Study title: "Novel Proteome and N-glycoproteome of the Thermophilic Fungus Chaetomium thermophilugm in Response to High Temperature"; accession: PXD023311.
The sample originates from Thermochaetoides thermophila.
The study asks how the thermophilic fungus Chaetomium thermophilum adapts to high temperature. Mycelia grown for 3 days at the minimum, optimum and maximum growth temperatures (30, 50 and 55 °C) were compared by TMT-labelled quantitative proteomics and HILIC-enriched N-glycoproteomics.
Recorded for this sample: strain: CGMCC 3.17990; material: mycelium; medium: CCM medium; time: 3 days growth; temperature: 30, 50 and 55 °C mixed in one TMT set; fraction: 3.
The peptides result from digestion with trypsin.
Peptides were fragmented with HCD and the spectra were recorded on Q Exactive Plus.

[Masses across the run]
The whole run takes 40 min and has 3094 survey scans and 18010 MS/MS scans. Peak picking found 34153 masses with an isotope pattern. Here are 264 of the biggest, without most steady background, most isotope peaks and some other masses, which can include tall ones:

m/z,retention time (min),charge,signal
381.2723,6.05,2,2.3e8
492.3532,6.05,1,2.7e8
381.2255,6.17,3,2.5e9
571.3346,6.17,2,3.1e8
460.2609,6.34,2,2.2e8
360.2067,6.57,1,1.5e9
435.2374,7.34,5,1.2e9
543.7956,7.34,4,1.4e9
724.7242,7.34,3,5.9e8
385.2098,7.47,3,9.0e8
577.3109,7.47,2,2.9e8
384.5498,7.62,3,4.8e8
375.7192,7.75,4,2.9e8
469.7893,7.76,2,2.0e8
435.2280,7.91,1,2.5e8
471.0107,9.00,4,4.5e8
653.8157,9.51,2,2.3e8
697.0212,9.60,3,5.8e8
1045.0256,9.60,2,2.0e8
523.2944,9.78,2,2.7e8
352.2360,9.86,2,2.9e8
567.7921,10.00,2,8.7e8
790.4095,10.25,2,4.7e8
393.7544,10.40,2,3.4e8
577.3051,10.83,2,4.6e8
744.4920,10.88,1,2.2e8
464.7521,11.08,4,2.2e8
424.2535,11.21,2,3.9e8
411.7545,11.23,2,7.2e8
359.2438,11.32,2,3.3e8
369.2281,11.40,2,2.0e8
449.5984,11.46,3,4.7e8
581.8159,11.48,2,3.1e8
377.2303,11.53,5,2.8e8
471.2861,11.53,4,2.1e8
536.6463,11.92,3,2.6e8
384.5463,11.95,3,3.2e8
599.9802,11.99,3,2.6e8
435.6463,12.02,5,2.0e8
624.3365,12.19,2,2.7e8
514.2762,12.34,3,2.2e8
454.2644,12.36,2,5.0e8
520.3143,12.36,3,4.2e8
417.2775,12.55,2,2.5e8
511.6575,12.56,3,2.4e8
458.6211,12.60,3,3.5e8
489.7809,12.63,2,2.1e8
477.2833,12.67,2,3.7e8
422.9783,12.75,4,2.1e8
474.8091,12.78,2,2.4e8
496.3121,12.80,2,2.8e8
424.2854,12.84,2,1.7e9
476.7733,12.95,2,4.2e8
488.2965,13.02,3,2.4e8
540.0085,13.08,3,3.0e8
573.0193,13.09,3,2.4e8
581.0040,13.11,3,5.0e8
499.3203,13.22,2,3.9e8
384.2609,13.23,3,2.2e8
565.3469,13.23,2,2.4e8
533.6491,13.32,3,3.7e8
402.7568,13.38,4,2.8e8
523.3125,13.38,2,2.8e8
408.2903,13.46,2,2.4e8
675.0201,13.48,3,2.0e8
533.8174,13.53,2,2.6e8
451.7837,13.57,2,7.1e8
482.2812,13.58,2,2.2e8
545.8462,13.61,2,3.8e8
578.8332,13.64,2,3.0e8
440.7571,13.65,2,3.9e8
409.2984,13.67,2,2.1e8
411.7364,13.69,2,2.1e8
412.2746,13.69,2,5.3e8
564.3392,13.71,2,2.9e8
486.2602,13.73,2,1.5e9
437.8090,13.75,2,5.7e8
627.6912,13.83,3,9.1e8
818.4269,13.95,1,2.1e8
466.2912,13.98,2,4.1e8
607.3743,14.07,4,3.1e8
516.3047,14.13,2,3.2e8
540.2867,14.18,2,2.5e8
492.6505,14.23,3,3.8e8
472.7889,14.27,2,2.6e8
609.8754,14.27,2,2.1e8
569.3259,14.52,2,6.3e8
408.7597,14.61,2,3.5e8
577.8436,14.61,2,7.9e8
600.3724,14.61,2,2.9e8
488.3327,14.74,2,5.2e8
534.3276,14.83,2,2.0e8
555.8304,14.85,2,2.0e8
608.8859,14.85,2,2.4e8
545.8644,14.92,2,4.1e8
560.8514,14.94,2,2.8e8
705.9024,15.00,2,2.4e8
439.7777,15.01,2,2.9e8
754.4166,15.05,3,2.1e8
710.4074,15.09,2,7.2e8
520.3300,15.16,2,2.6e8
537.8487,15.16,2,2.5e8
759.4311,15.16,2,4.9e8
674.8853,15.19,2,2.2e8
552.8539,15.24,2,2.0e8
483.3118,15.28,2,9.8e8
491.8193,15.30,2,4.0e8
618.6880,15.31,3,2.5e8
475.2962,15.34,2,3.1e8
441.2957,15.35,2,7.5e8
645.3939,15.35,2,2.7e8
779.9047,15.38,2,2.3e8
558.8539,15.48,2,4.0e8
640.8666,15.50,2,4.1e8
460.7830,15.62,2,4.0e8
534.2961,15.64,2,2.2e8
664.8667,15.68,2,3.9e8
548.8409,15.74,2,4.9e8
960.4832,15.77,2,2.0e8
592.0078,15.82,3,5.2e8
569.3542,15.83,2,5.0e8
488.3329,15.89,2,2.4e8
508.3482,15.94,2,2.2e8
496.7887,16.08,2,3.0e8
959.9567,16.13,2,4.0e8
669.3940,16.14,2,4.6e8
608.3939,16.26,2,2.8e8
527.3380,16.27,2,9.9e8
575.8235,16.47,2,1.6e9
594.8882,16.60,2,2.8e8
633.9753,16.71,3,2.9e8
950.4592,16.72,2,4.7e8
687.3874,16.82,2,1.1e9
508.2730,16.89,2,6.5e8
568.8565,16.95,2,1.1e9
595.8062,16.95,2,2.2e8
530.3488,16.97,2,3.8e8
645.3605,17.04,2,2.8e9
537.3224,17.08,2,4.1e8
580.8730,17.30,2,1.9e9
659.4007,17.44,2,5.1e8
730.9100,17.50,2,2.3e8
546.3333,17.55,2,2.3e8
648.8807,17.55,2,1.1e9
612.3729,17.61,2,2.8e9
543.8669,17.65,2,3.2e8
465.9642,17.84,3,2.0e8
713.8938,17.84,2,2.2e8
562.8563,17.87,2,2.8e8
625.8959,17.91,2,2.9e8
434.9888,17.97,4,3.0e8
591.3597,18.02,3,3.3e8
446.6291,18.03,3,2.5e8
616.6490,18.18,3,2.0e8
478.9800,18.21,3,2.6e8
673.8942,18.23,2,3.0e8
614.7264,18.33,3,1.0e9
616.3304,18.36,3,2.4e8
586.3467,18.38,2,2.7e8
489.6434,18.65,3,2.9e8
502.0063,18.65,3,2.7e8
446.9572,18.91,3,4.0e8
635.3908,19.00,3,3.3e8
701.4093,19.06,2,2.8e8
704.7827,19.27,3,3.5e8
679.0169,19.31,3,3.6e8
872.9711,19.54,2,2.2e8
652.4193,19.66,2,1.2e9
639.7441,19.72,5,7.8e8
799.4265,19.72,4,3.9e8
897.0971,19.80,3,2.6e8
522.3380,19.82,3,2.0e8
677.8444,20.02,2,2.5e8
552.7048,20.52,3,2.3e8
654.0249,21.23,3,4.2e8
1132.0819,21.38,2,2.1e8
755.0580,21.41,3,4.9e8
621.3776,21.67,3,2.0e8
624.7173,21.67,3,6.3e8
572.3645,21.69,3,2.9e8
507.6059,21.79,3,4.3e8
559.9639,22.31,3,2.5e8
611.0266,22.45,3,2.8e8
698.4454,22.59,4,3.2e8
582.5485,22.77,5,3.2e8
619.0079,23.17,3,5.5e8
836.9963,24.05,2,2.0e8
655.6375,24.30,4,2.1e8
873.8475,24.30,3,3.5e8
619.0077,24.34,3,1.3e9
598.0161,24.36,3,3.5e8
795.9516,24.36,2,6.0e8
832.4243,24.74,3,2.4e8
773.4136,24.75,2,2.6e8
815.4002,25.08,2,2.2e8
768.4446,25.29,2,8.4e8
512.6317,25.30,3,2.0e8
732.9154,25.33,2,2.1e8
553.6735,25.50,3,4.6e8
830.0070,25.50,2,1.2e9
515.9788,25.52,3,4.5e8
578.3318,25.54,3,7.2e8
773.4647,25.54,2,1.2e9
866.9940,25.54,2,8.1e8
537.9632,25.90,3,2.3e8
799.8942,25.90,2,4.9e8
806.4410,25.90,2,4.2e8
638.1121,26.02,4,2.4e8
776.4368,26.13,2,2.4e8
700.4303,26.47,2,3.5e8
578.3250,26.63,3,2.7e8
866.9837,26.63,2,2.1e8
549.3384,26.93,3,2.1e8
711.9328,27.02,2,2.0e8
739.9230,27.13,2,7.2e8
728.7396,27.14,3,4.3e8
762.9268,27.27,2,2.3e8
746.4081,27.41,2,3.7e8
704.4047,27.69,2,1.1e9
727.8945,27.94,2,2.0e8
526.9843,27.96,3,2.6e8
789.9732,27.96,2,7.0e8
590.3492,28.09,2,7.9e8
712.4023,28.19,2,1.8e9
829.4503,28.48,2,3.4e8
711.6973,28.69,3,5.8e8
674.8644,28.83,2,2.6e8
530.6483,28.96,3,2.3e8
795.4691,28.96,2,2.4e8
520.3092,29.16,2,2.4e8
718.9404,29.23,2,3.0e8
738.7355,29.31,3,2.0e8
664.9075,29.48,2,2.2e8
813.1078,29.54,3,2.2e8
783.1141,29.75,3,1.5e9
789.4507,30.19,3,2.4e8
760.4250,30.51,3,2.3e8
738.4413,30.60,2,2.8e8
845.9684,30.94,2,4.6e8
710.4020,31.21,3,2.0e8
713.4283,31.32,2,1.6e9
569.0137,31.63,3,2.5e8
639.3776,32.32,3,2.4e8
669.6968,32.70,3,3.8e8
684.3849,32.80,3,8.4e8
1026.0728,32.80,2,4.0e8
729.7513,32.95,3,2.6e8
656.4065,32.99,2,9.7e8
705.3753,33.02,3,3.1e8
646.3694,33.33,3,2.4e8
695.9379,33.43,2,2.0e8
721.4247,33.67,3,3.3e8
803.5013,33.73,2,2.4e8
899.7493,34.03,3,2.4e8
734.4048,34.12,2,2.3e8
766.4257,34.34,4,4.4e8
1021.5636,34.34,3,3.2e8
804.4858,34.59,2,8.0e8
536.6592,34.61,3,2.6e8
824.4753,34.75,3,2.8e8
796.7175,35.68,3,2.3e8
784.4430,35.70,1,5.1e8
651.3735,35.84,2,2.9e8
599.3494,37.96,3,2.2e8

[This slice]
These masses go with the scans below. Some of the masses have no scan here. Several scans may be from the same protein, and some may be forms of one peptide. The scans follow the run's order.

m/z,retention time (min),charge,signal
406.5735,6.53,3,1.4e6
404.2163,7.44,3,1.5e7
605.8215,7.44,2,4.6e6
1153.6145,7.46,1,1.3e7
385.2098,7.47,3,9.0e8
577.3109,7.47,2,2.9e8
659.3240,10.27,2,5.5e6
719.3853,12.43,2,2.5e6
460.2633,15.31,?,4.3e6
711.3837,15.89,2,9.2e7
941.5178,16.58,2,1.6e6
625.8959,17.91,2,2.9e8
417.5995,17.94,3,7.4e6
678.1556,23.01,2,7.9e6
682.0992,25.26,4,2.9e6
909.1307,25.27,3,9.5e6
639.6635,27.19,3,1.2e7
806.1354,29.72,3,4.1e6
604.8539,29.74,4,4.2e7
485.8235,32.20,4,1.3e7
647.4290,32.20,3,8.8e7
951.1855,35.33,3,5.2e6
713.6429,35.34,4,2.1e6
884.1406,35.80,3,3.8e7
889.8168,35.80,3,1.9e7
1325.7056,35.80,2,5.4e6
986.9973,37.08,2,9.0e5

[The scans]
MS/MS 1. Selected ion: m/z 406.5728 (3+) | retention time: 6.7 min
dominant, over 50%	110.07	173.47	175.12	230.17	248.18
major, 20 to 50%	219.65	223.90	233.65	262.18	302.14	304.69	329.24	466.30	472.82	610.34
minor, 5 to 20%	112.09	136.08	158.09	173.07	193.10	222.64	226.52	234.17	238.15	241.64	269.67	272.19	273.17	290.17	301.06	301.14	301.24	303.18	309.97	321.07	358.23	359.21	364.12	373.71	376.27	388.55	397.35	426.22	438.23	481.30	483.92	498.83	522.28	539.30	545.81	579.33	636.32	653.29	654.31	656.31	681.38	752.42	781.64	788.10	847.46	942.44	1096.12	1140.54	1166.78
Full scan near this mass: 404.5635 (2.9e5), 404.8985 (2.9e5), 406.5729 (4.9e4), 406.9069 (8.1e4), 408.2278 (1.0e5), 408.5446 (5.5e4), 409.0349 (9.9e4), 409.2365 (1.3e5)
Fragment annotation: immonium H at 110.07, immonium R-17 at 112.09, y1-17 at 158.09, y1 at 175.12, cleaved tag at 230.17, b2^2 at 233.65, a1 at 301.24, b4^2 at 304.69, b1 at 329.24, y3 at 426.22, b2 at 466.30, y4-17 at 522.28, y4 at 539.30, y5 at 610.34, y6 at 681.38, y7 at 752.42
Proposed sequence: [+229.1629]-VHAAALNHR, high, 99%
From: Enoyl reductase (ER) domain-containing protein (CTHT_0039050, G0S3V8, Chaetomium thermophilum)

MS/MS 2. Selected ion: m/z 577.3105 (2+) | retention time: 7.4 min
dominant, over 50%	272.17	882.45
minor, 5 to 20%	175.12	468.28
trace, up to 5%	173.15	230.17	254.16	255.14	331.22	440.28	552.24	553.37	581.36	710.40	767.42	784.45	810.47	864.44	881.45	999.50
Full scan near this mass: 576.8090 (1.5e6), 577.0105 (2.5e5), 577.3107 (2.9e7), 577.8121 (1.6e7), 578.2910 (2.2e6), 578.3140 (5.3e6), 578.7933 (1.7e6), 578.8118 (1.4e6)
Fragment annotation: y1 at 175.12, cleaved tag at 230.17, y2-18 at 254.16, y2-17 at 255.14, y2 at 272.17, b1 at 331.22, a2 at 440.28, b2 at 468.28, a3 at 553.37, b3 at 581.36, b4 at 710.40, b5 at 767.42, b6-18 at 864.44, b6 at 882.45
Proposed sequence: [+229.1629]-THLEGDPR, high, 99%
From: Tyrosinase copper-binding domain-containing protein (CTHT_0018720, G0S2W4, Chaetomium thermophilum)

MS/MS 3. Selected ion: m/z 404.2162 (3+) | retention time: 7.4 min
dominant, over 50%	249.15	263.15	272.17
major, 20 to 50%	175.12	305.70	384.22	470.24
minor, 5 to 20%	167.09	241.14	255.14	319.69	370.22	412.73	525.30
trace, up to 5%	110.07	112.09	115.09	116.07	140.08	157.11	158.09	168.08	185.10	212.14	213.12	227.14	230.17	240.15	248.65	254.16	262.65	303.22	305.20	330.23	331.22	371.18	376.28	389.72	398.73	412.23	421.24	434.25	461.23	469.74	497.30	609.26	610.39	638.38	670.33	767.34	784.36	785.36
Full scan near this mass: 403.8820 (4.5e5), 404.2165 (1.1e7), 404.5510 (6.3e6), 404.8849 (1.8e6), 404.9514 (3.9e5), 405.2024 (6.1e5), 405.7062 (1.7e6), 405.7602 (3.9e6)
Compared with scan 2, this peptide measures about 57.02 Da heavier. The peaks in common include scan 2's b1, y1 and y2. Moved by the same mass: that scan's b2 to 525.30, b3 to 638.38.
Fragment annotation: immonium H at 110.07, immonium R-17 at 112.09, y1-18 at 157.11, y1-17 at 158.09, y1 at 175.12, cleaved tag at 230.17, y2-18 at 254.16, y2-17 at 255.14, b2^2 at 263.15, y2 at 272.17, a1 at 303.22, b3^2 at 319.69, b1 at 331.22, b4^2 at 384.22, b5^2 at 412.73, b6-18^2 at 461.23, b6^2 at 470.24, a2 at 497.30, b2 at 525.30, a3 at 610.39, b3 at 638.38
Proposed sequence: [+229.1629]-TH[+57.0215]LEGDPR, fairly high, 90%
From: Tyrosinase copper-binding domain-containing protein (CTHT_0018720, G0S2W4, Chaetomium thermophilum)

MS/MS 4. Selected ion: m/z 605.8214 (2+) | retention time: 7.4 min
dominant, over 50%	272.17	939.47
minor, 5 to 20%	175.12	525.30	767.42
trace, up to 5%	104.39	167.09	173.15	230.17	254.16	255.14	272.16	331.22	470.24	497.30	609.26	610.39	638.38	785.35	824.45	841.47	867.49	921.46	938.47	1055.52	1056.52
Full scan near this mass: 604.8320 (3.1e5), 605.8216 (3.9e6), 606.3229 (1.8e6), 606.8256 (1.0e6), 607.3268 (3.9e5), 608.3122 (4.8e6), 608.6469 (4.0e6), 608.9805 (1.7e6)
The same neutral mass as scan 3, at another charge and at about the same time. The peaks in common include that scan's b1, b2, b3, b6^2, y1 and y2.
Fragment annotation: y1 at 175.12, cleaved tag at 230.17, y2-18 at 254.16, y2-17 at 255.14, y2 at 272.17, b1 at 331.22, b6^2 at 470.24, a2 at 497.30, b2 at 525.30, a3 at 610.39, b3 at 638.38, b4 at 767.42, b5 at 824.45, b6-18 at 921.46, b6 at 939.47
Proposed sequence: [+229.1629]-TH[+57.0215]LEGDPR, fairly high, 90%
From: Tyrosinase copper-binding domain-containing protein (CTHT_0018720, G0S2W4, Chaetomium thermophilum)

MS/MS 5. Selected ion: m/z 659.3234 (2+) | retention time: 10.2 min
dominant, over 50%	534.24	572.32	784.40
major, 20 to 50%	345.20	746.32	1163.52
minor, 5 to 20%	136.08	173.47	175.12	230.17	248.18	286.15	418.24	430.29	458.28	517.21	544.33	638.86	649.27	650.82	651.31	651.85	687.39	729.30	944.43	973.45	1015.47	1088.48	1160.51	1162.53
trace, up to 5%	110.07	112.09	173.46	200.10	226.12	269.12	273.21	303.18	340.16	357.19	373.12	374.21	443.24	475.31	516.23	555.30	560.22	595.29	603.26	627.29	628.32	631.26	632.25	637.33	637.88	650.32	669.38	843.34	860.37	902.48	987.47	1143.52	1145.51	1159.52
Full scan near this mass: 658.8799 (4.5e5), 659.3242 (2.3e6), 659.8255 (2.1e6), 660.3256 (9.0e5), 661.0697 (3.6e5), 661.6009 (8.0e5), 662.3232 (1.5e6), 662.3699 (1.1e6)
Fragment annotation: immonium R-17 at 112.09, y1 at 175.12, internal AQ at 200.10, cleaved tag at 230.17, y2-17 at 286.15, y2 at 303.18, b1 at 345.20, y3-17 at 357.19, internal PDC[+57.0215] at 373.12, y3 at 374.21, a2 at 430.29, b2 at 458.28, y4-18 at 516.23, y4-17 at 517.21, y4 at 534.24, a3 at 544.33, b3-17 at 555.30, b3 at 572.32, y5-18 at 631.26, y5-17 at 632.25, y5 at 649.27, precursor-18^2 at 650.32, precursor-17^2 at 650.82, b4 at 669.38, y6-17 at 729.30, y6 at 746.32, b5 at 784.40, y7-17 at 843.34, y7 at 860.37, b6 at 944.43, y8 at 973.45, a7 at 987.47, b7 at 1015.47, b8 at 1143.52
Proposed sequence: [+229.1629]-DLNPDC[+57.0215]AQR, high, 99%
From: Tyrosinase copper-binding domain-containing protein (CTHT_0018720, G0S2W4, Chaetomium thermophilum)

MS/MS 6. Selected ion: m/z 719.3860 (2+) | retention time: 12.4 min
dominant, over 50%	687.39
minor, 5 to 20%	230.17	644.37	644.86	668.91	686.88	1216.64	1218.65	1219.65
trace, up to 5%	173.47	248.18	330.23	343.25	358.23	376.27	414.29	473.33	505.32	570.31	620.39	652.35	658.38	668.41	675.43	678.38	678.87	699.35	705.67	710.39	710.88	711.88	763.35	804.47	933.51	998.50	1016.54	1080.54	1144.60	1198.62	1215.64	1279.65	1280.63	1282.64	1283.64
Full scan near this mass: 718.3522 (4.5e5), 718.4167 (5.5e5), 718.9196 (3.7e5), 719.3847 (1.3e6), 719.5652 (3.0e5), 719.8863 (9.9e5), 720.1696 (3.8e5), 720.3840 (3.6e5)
Fragment annotation: cleaved tag at 230.17, a1 at 330.23, b1 at 358.23, y1 at 376.27, y2 at 505.32, b3-64 at 570.31, y4 at 675.43, precursor-64^2 at 687.39, b4-64 at 699.35, precursor-18^2 at 710.39, precursor-17^2 at 710.88, b4 at 763.35, y5 at 804.47, y6 at 933.51, b7-64 at 998.50, y7-64 at 1016.54, y7 at 1080.54
Proposed sequence: [+229.1629]-QM[+15.9949]EEGLEK[+229.1629], fairly high, 90%
From: Phosphotransferase (CTHT_0014980, G0S1V6, Chaetomium thermophilum)

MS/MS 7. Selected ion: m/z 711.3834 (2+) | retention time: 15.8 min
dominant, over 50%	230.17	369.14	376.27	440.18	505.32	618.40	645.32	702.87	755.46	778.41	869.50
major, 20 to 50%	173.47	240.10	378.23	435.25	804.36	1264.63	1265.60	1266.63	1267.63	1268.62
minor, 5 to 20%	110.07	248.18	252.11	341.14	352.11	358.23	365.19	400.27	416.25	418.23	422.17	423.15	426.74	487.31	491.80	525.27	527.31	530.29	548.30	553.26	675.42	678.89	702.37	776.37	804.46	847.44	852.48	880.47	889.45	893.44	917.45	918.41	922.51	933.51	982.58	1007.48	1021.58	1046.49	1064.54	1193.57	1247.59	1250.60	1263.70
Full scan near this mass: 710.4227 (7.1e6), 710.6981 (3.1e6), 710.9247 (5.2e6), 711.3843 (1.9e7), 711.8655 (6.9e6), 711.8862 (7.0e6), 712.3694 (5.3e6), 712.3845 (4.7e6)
Against scan 6, the neutral mass is about 16.01 Da lighter. Recurring here: scan 6's b1, y1, y2, y4, y5 and y6. Shifted by that mass: scan 6's y7 to 1064.54.
Fragment annotation: cleaved tag at 230.17, b1 at 358.23, y1 at 376.27, y2-18 at 487.31, y2 at 505.32, y3 at 618.40, y4 at 675.42, precursor-18^2 at 702.37, precursor-17^2 at 702.87, y5 at 804.46, b6 at 917.45, y6 at 933.51, b7 at 1046.49, y7 at 1064.54
Proposed sequence: [+229.1629]-QMEEGLEK[+229.1629], fairly high, 90%
From: Phosphotransferase (CTHT_0014980, G0S1V6, Chaetomium thermophilum)

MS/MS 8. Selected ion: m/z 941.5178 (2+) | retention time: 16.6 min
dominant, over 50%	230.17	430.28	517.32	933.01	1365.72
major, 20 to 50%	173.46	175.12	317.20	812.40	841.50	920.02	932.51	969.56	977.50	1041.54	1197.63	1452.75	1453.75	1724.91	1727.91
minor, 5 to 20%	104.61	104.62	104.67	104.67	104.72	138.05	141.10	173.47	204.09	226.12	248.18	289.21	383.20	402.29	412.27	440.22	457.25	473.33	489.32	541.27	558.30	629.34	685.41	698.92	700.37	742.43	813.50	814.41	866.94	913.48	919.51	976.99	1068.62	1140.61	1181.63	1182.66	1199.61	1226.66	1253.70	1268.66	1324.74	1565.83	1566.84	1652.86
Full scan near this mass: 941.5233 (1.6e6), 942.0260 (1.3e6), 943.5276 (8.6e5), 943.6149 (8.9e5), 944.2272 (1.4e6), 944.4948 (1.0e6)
Fragment annotation: y1 at 175.12, internal PQ at 226.12, cleaved tag at 230.17, a1 at 289.21, b1 at 317.20, y3-17 at 383.20, a2 at 402.29, b2-18 at 412.27, b2 at 430.28, y4-17 at 440.22, y4 at 457.25, a3 at 489.32, b3 at 517.32, y5-17 at 541.27, y5 at 558.30, y6 at 629.34, b5 at 685.41, y7 at 700.37, b6 at 742.43, a7 at 813.50, y8 at 814.41, b7 at 841.50, y9 at 913.48, precursor-18^2 at 932.51, precursor-17^2 at 933.01, b8 at 969.56, y10 at 1041.54, b9 at 1068.62, y11 at 1140.61, b10 at 1182.66, y12 at 1197.63, b11 at 1253.70, y13 at 1268.66, b12 at 1324.74, y14 at 1365.72, y15 at 1452.75, y15 iso1 at 1453.75, y16 at 1565.83
Proposed sequence: [+229.1629]-SLSPAGVQVNAATGPQR, high, 99%
From: C2H2-type domain-containing protein (CTHT_0009320, G0S0A4, Chaetomium thermophilum)

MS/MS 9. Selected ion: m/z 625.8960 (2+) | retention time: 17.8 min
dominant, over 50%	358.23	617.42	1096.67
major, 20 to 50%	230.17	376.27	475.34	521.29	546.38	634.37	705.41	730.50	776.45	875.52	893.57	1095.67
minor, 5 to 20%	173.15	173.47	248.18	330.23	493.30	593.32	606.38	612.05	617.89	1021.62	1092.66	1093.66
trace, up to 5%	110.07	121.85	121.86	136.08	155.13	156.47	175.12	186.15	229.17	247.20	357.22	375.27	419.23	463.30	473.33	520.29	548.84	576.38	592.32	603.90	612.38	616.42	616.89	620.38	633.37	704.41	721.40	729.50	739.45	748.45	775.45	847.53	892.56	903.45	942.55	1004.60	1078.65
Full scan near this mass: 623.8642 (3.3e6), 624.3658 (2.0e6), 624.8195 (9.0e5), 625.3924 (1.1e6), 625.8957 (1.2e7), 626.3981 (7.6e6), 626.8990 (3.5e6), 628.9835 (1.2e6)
Fragment annotation: immonium Y at 136.08, cleaved tag at 230.17, a1 at 330.23, b1 at 358.23, y1 at 376.27, internal YIAA at 419.23, y2 at 475.34, a2 at 493.30, b2 at 521.29, y3 at 546.38, a3 at 606.38, precursor-18^2 at 616.89, y4 at 617.42, b3 at 634.37, b4 at 705.41, y5 at 730.50, a5 at 748.45, b5 at 776.45, a6 at 847.53, b6 at 875.52, y6 at 893.57
Proposed sequence: [+229.1629]-QYIAAVK[+229.1629], high, 99%
From: Tyrosinase copper-binding domain-containing protein (CTHT_0018720, G0S2W4, Chaetomium thermophilum)

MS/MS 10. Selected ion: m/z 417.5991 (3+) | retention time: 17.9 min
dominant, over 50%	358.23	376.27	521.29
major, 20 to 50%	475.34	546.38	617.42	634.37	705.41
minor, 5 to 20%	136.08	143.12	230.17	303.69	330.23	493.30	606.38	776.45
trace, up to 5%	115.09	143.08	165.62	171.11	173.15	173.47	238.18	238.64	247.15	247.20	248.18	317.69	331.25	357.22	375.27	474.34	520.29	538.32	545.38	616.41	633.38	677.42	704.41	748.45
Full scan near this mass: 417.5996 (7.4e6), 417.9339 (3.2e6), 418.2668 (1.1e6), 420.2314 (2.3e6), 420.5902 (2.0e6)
Same neutral mass as scan 9, in a different charge state and at about the same time. The peaks in common include scan 9's b2, b3, b4, b5, y1, y2, y3 and y4.
Fragment annotation: internal AA-28 at 115.09, immonium Y at 136.08, internal AA at 143.08, internal AV-28 at 143.12, internal AV at 171.11, cleaved tag at 230.17, y2^2 at 238.18, a1 at 330.23, b1 at 358.23, y1 at 376.27, y2 at 475.34, a2 at 493.30, b2 at 521.29, y3 at 546.38, a3 at 606.38, y4 at 617.42, b3 at 634.37, a4 at 677.42, b4 at 705.41, a5 at 748.45, b5 at 776.45
Proposed sequence: [+229.1629]-QYIAAVK[+229.1629], high, 99%
From: Tyrosinase copper-binding domain-containing protein (CTHT_0018720, G0S2W4, Chaetomium thermophilum)

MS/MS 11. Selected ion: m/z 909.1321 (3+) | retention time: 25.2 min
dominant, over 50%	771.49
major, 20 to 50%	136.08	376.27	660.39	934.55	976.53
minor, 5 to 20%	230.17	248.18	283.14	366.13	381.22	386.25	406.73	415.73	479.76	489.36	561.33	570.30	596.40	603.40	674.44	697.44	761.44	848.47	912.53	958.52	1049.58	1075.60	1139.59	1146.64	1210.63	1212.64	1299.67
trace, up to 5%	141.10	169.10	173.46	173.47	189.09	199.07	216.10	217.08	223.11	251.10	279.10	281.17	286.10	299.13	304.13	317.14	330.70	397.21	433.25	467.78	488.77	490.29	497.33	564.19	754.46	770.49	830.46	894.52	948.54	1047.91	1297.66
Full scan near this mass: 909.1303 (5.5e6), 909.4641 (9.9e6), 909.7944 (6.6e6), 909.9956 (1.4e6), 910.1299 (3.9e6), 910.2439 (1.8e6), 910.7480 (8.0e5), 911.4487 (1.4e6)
Fragment annotation: immonium Y at 136.08, internal PA-28 at 141.10, internal PA at 169.10, internal TS at 189.09, internal SE-18 at 199.07, internal SQ at 216.10, internal SE at 217.08, internal SY-28 at 223.11, cleaved tag at 230.17, internal SY at 251.10, internal YD at 279.10, internal PAN at 283.14, internal TSQ-18 at 299.13, internal TSQ at 317.14, internal SYD at 366.13, y1 at 376.27, y5^2 at 386.25, y6^2 at 467.78, y2 at 489.36, b2 at 490.29, b3-64 at 497.33, b3 at 561.33, b4-64 at 596.40, y3 at 603.40, b4 at 660.39, y4 at 674.44, b5-64 at 697.44, y5-17 at 754.46, b5 at 761.44, y5 at 771.49, b6-18 at 830.46, b6 at 848.47, b7-64 at 912.53, y6 at 934.55, a7 at 948.54, b7-18 at 958.52, b7 at 976.53, y7 at 1049.58, b8-64 at 1075.60, b8 at 1139.59, b9-64 at 1146.64, b9 at 1210.63, y8 at 1212.64, b10 at 1297.66, y9 at 1299.67
Proposed sequence: [+229.1629]-M[+15.9949]LAVTSQYASESYDYPANLK[+229.1629], high, 99%
From: Putative golgi vesicle protein (CTHT_0032960, G0S5H3, Chaetomium thermophilum)

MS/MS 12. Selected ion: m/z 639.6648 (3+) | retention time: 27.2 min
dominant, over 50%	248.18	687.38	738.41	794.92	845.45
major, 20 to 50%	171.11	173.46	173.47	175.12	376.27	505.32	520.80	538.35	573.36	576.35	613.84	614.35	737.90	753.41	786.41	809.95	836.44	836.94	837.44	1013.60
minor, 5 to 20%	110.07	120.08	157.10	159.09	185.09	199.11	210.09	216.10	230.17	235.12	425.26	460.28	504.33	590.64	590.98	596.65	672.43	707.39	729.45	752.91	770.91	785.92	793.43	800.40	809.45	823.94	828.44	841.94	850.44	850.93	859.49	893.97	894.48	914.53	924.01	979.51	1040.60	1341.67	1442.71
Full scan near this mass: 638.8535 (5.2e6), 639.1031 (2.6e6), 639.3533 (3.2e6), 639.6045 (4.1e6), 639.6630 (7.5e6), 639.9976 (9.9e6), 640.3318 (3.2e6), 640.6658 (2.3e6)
Fragment annotation: none
Proposed sequence: not identified
Seems to contain ions of: [+229.1629]-MVLVGAGGVPHEQLVEMAEK[+229.1629] (4+, m/z 638.85): y1 at 376.27, b2 at 460.28, y2 at 505.32, b3 at 573.36, y3 at 576.35, b4 at 672.43, y4 at 707.39, b5 at 729.45, y5 at 836.44, b8 at 914.53, b9 at 1013.60

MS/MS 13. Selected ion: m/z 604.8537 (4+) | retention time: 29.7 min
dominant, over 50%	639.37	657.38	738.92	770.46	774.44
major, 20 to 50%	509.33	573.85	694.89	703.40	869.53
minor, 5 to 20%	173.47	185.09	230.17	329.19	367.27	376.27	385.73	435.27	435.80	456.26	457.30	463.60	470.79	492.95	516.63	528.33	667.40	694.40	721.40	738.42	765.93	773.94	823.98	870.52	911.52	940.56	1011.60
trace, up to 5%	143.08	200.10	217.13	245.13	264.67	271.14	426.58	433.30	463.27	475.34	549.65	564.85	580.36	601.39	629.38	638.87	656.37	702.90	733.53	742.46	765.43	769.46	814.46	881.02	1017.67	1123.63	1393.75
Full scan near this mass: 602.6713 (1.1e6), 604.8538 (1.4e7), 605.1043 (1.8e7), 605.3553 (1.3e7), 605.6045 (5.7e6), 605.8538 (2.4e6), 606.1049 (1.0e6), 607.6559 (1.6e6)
Fragment annotation: internal AA at 143.08, internal AQ at 200.10, cleaved tag at 230.17, internal AAQ at 271.14, y2^2 at 367.27, y1 at 376.27, y6^3 at 426.58, y3^2 at 435.80, b2 at 457.30, y8^3 at 492.95, y4^2 at 509.33, y9^3 at 516.63, b3 at 528.33, y10^3 at 549.65, y5-18^2 at 564.85, y5^2 at 573.85, a4 at 629.38, y6^2 at 639.37, b4 at 657.38, y7-18^2 at 694.40, y7-17^2 at 694.89, y7^2 at 703.40, y2 at 733.53, y8^2 at 738.92, a5 at 742.46, y9-18^2 at 765.43, y9-17^2 at 765.93, b5 at 770.46, y9^2 at 774.44, y10^2 at 823.98, b6 at 869.53, b7 at 940.56, b8 at 1011.60, y4 at 1017.67
Proposed sequence: [+229.1629]-NLAELVAAQMEFHK[+229.1629]K[+229.1629], high, 99%
From: Putative golgi vesicle protein (CTHT_0032960, G0S5H3, Chaetomium thermophilum)

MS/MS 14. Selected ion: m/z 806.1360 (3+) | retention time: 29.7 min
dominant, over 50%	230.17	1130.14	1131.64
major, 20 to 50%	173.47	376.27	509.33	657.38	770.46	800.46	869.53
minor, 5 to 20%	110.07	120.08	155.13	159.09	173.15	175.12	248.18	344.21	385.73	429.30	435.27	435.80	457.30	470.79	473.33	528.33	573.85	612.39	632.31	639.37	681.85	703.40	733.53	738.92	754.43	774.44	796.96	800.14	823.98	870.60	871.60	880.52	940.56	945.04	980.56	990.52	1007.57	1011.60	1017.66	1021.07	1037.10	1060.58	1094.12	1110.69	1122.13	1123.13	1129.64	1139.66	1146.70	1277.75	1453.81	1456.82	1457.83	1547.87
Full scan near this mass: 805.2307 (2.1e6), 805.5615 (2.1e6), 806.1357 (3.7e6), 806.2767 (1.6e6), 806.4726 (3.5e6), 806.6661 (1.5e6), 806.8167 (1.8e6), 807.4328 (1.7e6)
Same neutral mass as scan 13, at another charge and at about the same time. Shared peaks include scan 13's y4, y4^2, y5^2, y6^2, y7^2, y8^2, y9^2 and y10^2.
Fragment annotation: immonium H at 110.07, immonium F at 120.08, cleaved tag at 230.17, b1 at 344.21, y1 at 376.27, a2 at 429.30, y3^2 at 435.80, b2 at 457.30, y4^2 at 509.33, b3 at 528.33, y5^2 at 573.85, y6^2 at 639.37, b4 at 657.38, y7^2 at 703.40, y2 at 733.53, y8^2 at 738.92, b5 at 770.46, y9^2 at 774.44, precursor-18^3 at 800.14, precursor-17^3 at 800.46, y10^2 at 823.98, b6 at 869.53, y11^2 at 880.52, b7 at 940.56, y12^2 at 945.04, y13^2 at 980.56, b8 at 1011.60, y4 at 1017.66, b14^2 at 1021.07, y14^2 at 1037.10, b9 at 1139.66, y5 at 1146.70, y6 at 1277.75, y9 at 1547.87
Proposed sequence: [+229.1629]-NLAELVAAQMEFHK[+229.1629]K[+229.1629], high, 99%
From: Putative golgi vesicle protein (CTHT_0032960, G0S5H3, Chaetomium thermophilum)

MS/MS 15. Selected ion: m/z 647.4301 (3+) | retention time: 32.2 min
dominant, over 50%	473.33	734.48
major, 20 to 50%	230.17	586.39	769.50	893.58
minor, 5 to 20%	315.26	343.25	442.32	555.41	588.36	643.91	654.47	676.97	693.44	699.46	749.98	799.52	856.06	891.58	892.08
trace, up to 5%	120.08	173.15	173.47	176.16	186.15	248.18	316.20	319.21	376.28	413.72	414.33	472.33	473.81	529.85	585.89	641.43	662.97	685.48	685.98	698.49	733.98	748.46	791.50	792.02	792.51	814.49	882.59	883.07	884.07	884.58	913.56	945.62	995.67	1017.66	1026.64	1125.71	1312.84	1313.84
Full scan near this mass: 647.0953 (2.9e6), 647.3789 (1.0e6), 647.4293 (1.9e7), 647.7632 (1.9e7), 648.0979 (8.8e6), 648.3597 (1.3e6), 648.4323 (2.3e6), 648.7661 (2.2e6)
Fragment annotation: cleaved tag at 230.17, a1 at 315.26, b1 at 343.25, y1 at 376.28, a2 at 414.33, b2 at 442.32, y2 at 473.33, y5^2 at 529.85, b3 at 555.41, y6^2 at 586.39, y3 at 588.36, precursor-18^3 at 641.43, y7^2 at 643.91, b4 at 654.47, b8^2 at 676.97, y8^2 at 693.44, internal DLIK[+229.1629] at 699.46, b9^2 at 734.48, y9^2 at 749.98, b5 at 769.50, y10^2 at 799.52, b6 at 882.59, y4 at 945.62, b7 at 995.67
Proposed sequence: [+229.1629]-LVLVDLIK[+229.1629]DPK[+229.1629], high, 99%
From: Phosphotransferase (CTHT_0014980, G0S1V6, Chaetomium thermophilum)

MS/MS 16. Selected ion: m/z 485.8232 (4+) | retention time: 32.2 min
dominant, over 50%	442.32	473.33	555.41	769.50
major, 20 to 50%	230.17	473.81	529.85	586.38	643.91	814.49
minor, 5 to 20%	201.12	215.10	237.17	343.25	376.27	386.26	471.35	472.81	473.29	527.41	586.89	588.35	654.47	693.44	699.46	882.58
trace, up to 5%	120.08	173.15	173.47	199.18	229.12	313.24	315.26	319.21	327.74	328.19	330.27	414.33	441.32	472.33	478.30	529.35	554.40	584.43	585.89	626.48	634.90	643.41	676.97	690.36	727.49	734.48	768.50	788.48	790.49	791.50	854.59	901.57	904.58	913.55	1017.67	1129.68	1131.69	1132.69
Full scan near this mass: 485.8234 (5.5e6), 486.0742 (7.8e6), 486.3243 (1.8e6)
Same neutral mass as scan 15, in a different charge state and at about the same time. Recurring here: scan 15's b8^2, b9^2, y1, y2, y3, y5^2, y7^2 and y8^2.
Fragment annotation: internal DL-28 at 201.12, internal VD at 215.10, internal DL at 229.12, cleaved tag at 230.17, y2^2 at 237.17, a1 at 315.26, internal LVD at 328.19, b1 at 343.25, y1 at 376.27, a2 at 414.33, b2 at 442.32, internal IK[+229.1629] at 471.35, internal K[+229.1629]D at 473.29, y2 at 473.33, a3 at 527.41, y5^2 at 529.85, b3 at 555.41, internal LIK[+229.1629] at 584.43, y3 at 588.35, a4 at 626.48, y7-18^2 at 634.90, y7^2 at 643.91, b4 at 654.47, b8^2 at 676.97, y8^2 at 693.44, internal DLIK[+229.1629] at 699.46, b9^2 at 734.48, b5 at 769.50, a6 at 854.59, b6 at 882.58
Proposed sequence: [+229.1629]-LVLVDLIK[+229.1629]DPK[+229.1629], high, 99%
From: Phosphotransferase (CTHT_0014980, G0S1V6, Chaetomium thermophilum)

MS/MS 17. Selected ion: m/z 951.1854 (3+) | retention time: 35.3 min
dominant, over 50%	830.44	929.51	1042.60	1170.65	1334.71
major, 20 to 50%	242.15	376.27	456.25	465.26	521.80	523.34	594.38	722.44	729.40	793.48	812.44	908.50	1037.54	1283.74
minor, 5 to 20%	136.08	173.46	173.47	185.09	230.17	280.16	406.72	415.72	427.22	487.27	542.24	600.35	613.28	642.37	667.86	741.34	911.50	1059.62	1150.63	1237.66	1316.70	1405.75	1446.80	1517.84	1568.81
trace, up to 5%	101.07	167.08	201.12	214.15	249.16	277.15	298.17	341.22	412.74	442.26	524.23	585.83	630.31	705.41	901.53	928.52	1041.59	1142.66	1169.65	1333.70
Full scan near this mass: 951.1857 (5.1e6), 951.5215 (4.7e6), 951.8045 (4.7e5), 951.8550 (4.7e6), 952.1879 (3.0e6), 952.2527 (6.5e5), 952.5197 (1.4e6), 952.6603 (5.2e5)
Fragment annotation: immonium Q at 101.07, immonium Y at 136.08, internal PS-18 at 167.08, internal PS at 185.09, internal TV at 201.12, internal LQ-28 at 214.15, cleaved tag at 230.17, internal LQ at 242.15, internal IY-28 at 249.16, internal IY at 277.15, internal PSL-18 at 280.16, internal PSL at 298.17, internal VLQ at 341.22, y1 at 376.27, internal PSLE at 427.22, b2 at 487.27, y2 at 523.34, internal PSLED at 542.24, y3 at 594.38, b3 at 600.35, internal PSLEDA at 613.28, y10^2 at 667.86, y4-17 at 705.41, y4 at 722.44, b4 at 729.40, y5 at 793.48, b5-18 at 812.44, b5 at 830.44, y6 at 908.50, b6-18 at 911.50, b6 at 929.51, y7 at 1037.54, b7 at 1042.60, a8 at 1142.66, y8 at 1150.63, b8 at 1170.65, y9 at 1237.66, b9 at 1283.74, y10-18 at 1316.70, y10 at 1334.71, y11 at 1405.75, b10 at 1446.80, b11 at 1517.84, y12 at 1568.81
Proposed sequence: [+229.1629]-QELETVLQIYAPSLEDAQAFK[+229.1629], high, 99%
From: Phosphotransferase (CTHT_0014980, G0S1V6, Chaetomium thermophilum)

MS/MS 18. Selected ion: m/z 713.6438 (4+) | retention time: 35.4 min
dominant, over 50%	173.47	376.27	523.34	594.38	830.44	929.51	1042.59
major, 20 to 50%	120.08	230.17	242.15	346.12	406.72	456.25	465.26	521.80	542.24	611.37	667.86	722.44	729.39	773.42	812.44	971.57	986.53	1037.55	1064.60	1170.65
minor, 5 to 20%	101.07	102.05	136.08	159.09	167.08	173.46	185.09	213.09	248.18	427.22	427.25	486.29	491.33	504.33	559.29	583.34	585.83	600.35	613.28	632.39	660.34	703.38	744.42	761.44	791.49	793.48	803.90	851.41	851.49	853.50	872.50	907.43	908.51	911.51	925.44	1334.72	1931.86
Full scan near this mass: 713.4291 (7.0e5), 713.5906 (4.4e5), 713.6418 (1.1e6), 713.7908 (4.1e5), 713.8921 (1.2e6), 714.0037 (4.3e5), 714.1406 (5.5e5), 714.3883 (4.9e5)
Same neutral mass as scan 17, in a different charge state and at about the same time. Shared peaks include that scan's y2, y3, y4, y5, y6, y7, y10 and y10^2.
Fragment annotation: immonium Q at 101.07, immonium E at 102.05, immonium F at 120.08, immonium Y at 136.08, internal PS-18 at 167.08, internal PS at 185.09, cleaved tag at 230.17, internal LQ at 242.15, y1 at 376.27, internal PSLE at 427.22, y2 at 523.34, internal PSLED at 542.24, y3 at 594.38, b3 at 600.35, internal PSLEDA at 613.28, y10^2 at 667.86, y11^2 at 703.38, y4 at 722.44, b4 at 729.39, y5 at 793.48, b5-18 at 812.44, b5 at 830.44, y6 at 908.51, b6-18 at 911.51, b6 at 929.51, y7 at 1037.55, b7 at 1042.59, b8 at 1170.65, y10 at 1334.72
Proposed sequence: [+229.1629]-QELETVLQIYAPSLEDAQAFK[+229.1629], high, 99%
From: Phosphotransferase (CTHT_0014980, G0S1V6, Chaetomium thermophilum)

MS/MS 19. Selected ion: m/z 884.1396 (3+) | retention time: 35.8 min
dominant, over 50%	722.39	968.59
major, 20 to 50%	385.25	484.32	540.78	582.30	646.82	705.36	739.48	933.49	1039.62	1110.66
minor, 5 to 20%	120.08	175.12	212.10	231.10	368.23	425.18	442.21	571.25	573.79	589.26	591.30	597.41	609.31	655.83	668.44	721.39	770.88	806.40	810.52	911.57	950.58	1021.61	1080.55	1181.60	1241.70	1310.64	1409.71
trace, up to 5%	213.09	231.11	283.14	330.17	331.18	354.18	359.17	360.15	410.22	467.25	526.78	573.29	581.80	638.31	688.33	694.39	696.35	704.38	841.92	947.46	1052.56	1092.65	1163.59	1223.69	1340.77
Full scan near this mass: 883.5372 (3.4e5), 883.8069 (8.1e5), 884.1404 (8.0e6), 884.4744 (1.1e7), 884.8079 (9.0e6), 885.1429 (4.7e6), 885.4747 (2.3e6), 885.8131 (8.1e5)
Fragment annotation: immonium F at 120.08, y1 at 175.12, internal PN at 212.10, internal TE-18 at 213.09, internal TE at 231.10, internal SEL at 330.17, internal PNF at 359.17, y3-17 at 368.23, y3 at 385.25, y4 at 484.32, internal PNFTE at 589.26, y5 at 597.41, b3 at 609.31, y6 at 668.44, internal PNFTEV at 688.33, a4 at 694.39, b4-18 at 704.38, b4 at 722.39, y7 at 739.48, y8 at 810.52, y9 at 911.57, b6 at 933.49, y10-18 at 950.58, y10 at 968.59, y11-18 at 1021.61, y11 at 1039.62, a7 at 1052.56, b7 at 1080.55, y12-18 at 1092.65, y12 at 1110.66, b8-18 at 1163.59, b8 at 1181.60, y13-18 at 1223.69, y13 at 1241.70, b9 at 1310.64, y14 at 1340.77, b10 at 1409.71
Proposed sequence: [+229.1629]-YSELPNFTEVMAAGTAAALVPIR, high, 99%
From: Branched-chain amino acid aminotransferase-like protein (CTHT_0055720, G0SC31, Chaetomium thermophilum)

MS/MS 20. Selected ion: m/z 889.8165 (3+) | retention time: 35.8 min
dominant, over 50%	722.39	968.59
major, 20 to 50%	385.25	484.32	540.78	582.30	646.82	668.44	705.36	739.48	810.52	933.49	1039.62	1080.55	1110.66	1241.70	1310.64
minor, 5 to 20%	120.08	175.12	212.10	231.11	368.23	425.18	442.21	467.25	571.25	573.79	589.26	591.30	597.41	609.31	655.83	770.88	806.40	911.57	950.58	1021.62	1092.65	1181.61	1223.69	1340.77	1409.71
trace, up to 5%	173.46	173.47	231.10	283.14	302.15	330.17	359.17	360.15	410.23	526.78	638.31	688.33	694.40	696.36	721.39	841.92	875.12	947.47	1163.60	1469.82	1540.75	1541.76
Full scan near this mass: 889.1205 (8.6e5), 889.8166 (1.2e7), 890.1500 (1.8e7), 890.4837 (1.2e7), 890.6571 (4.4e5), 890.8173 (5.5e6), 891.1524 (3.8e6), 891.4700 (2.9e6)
Fragment annotation: immonium F at 120.08, y1 at 175.12, internal PN at 212.10, internal TE at 231.10, internal SEL at 330.17, internal PNF at 359.17, y3-17 at 368.23, y3 at 385.25, y4 at 484.32, internal PNFTE at 589.26, y5 at 597.41, b3 at 609.31, y6 at 668.44, internal PNFTEV at 688.33, a4 at 694.40, b4 at 722.39, y7 at 739.48, y8 at 810.52, y9 at 911.57, b6 at 933.49, y10-18 at 950.58, y10 at 968.59, y11-18 at 1021.62, y11 at 1039.62, b7 at 1080.55, y12-18 at 1092.65, y12 at 1110.66, b8-18 at 1163.60, b8 at 1181.61, b9 at 1310.64, b10 at 1409.71
Proposed sequence: [+229.1629]-YSELPNFTEVM[+15.9949]AAGTAAALVPIR with an M+1 precursor, fairly high, 90%
From: Branched-chain amino acid aminotransferase-like protein (CTHT_0055720, G0SC31, Chaetomium thermophilum)

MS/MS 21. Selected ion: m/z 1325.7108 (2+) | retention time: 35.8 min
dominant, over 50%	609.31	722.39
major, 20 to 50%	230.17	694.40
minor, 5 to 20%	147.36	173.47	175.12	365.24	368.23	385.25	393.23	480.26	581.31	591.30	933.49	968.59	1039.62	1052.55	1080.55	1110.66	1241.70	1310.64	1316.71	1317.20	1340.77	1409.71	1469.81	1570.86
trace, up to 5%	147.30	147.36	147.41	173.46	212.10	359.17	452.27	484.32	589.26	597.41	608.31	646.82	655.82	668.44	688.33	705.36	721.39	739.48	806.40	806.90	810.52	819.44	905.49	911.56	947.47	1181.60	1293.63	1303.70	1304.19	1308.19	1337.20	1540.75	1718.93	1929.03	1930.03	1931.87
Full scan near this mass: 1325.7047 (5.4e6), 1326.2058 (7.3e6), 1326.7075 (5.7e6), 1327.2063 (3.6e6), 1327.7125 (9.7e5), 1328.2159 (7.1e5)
The same neutral mass as scan 19, in a different charge state and at about the same time. Recurring here: scan 19's y7, y8, y9, y10, y11, y12, y13 and y14.
Fragment annotation: y1 at 175.12, internal PN at 212.10, cleaved tag at 230.17, internal PNF at 359.17, a1 at 365.24, y3-17 at 368.23, y3 at 385.25, b1 at 393.23, a2 at 452.27, b2 at 480.26, y4 at 484.32, a3 at 581.31, internal PNFTE at 589.26, b3-18 at 591.30, y5 at 597.41, b3 at 609.31, y6 at 668.44, internal PNFTEV at 688.33, a4 at 694.40, b4 at 722.39, y7 at 739.48, y8 at 810.52, b5 at 819.44, a6 at 905.49, y9 at 911.56, b6 at 933.49, y10 at 968.59, y11 at 1039.62, a7 at 1052.55, b7 at 1080.55, y12 at 1110.66, b8 at 1181.60, y13 at 1241.70, b9 at 1310.64, precursor-18^2 at 1316.71, precursor-17^2 at 1317.20, y14 at 1340.77, b10 at 1409.71, y15 at 1469.81, b11 at 1540.75, y16 at 1570.86, y19 at 1929.03, y19 iso1 at 1930.03
Proposed sequence: [+229.1629]-YSELPNFTEVMAAGTAAALVPIR, high, 99%
From: Branched-chain amino acid aminotransferase-like protein (CTHT_0055720, G0SC31, Chaetomium thermophilum)

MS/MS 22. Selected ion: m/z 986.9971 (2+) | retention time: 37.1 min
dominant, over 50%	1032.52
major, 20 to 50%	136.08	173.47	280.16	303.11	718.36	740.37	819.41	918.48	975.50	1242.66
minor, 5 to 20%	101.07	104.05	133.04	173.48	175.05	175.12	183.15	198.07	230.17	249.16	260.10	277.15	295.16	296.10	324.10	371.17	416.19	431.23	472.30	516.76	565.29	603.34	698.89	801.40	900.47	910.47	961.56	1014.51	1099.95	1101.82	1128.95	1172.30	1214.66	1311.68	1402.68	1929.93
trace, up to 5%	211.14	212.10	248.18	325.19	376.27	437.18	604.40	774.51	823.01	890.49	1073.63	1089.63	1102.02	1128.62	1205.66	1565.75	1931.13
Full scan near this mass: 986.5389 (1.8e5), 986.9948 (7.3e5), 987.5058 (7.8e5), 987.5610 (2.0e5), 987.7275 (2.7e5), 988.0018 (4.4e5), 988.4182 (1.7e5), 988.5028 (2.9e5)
Fragment annotation: immonium M at 104.05, immonium C(cam) at 133.04, immonium Y at 136.08, internal PL-28 at 183.15, internal PL at 211.14, internal GGP at 212.10, cleaved tag at 230.17, y2-18 at 277.15, y2 at 295.16, internal C[+57.0215]Y-28 at 296.10, internal C[+57.0215]Y at 324.10, internal GGPL at 325.19, internal PLC[+57.0215] at 371.17, internal LC[+57.0215]Y at 437.18, b2 at 472.30, b3 at 603.34, b4 at 718.36, b5-18 at 801.40, b5 at 819.41, a6 at 890.49, b6-18 at 900.47, b6 at 918.48, b7 at 975.50, b8-18 at 1014.51, b8 at 1032.52, a10 at 1214.66, b10 at 1242.66, b11 at 1402.68, b12 at 1565.75
Proposed sequence: [+229.1629]-ELMN[+0.9840]TVGGPLC[+57.0215]YIYI, high, 99%
From: Tyrosinase copper-binding domain-containing protein (CTHT_0018720, G0S2W4, Chaetomium thermophilum)

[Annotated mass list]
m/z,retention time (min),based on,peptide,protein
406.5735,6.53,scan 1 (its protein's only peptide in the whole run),[+229.1629]-VHAAALNHR,Enoyl reductase (ER) domain-containing protein (G0S3V8) (rests on one peptide)
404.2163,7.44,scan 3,[+229.1629]-TH[+57.0215]LEGDPR,Tyrosinase copper-binding domain-containing protein (G0S2W4)
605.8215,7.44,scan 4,[+229.1629]-TH[+57.0215]LEGDPR,Tyrosinase copper-binding domain-containing protein (G0S2W4)
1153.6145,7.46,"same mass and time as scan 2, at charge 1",[+229.1629]-THLEGDPR,Tyrosinase copper-binding domain-containing protein (G0S2W4)
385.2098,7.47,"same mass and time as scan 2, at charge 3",[+229.1629]-THLEGDPR,Tyrosinase copper-binding domain-containing protein (G0S2W4)
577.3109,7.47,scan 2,[+229.1629]-THLEGDPR,Tyrosinase copper-binding domain-containing protein (G0S2W4)
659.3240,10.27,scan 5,[+229.1629]-DLNPDC[+57.0215]AQR,Tyrosinase copper-binding domain-containing protein (G0S2W4)
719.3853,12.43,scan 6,[+229.1629]-QM[+15.9949]EEGLEK[+229.1629],Phosphotransferase (G0S1V6)
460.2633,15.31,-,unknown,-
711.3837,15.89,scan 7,[+229.1629]-QMEEGLEK[+229.1629],Phosphotransferase (G0S1V6)
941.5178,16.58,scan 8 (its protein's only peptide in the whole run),[+229.1629]-SLSPAGVQVNAATGPQR,C2H2-type domain-containing protein (G0S0A4) (rests on one peptide)
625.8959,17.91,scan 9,[+229.1629]-QYIAAVK[+229.1629],Tyrosinase copper-binding domain-containing protein (G0S2W4)
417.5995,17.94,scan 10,[+229.1629]-QYIAAVK[+229.1629],Tyrosinase copper-binding domain-containing protein (G0S2W4)
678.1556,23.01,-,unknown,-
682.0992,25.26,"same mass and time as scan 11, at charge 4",[+229.1629]-M[+15.9949]LAVTSQYASESYDYPANLK[+229.1629],Putative golgi vesicle protein (G0S5H3)
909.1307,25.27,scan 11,[+229.1629]-M[+15.9949]LAVTSQYASESYDYPANLK[+229.1629],Putative golgi vesicle protein (G0S5H3)
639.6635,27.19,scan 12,unknown,-
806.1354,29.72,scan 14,[+229.1629]-NLAELVAAQMEFHK[+229.1629]K[+229.1629],Putative golgi vesicle protein (G0S5H3)
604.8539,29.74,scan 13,[+229.1629]-NLAELVAAQMEFHK[+229.1629]K[+229.1629],Putative golgi vesicle protein (G0S5H3)
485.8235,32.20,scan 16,[+229.1629]-LVLVDLIK[+229.1629]DPK[+229.1629],Phosphotransferase (G0S1V6)
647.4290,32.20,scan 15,[+229.1629]-LVLVDLIK[+229.1629]DPK[+229.1629],Phosphotransferase (G0S1V6)
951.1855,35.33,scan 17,[+229.1629]-QELETVLQIYAPSLEDAQAFK[+229.1629],Phosphotransferase (G0S1V6)
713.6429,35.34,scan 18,[+229.1629]-QELETVLQIYAPSLEDAQAFK[+229.1629],Phosphotransferase (G0S1V6)
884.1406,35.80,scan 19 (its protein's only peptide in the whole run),[+229.1629]-YSELPNFTEVMAAGTAAALVPIR,Branched-chain amino acid aminotransferase-like protein (G0SC31) (rests on one peptide)
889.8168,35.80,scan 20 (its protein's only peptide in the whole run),[+229.1629]-YSELPNFTEVM[+15.9949]AAGTAAALVPIR with an M+1 precursor,Branched-chain amino acid aminotransferase-like protein (G0SC31) (rests on one peptide)
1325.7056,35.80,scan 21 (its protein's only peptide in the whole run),[+229.1629]-YSELPNFTEVMAAGTAAALVPIR,Branched-chain amino acid aminotransferase-like protein (G0SC31) (rests on one peptide)
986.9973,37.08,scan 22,[+229.1629]-ELMN[+0.9840]TVGGPLC[+57.0215]YIYI,Tyrosinase copper-binding domain-containing protein (G0S2W4)

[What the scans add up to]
- Scans 2, 3, 4, 5, 9, 10 and 22: 4 peptides of Tyrosinase copper-binding domain-containing protein (CTHT_0018720, G0S2W4, Chaetomium thermophilum). These scans cover residues 76-82, 238-246, 268-275 and 368-382 of its 382 residues.
- Scans 6, 7, 15, 16, 17 and 18: 3 peptides of Phosphotransferase (CTHT_0014980, G0S1V6, Chaetomium thermophilum). These scans cover residues 31-38, 315-325 and 378-398 of its 547 residues.
- Scans 11, 13 and 14: 2 peptides of Putative golgi vesicle protein (CTHT_0032960, G0S5H3, Chaetomium thermophilum). These scans cover residues 63-82 and 277-291 of its 321 residues.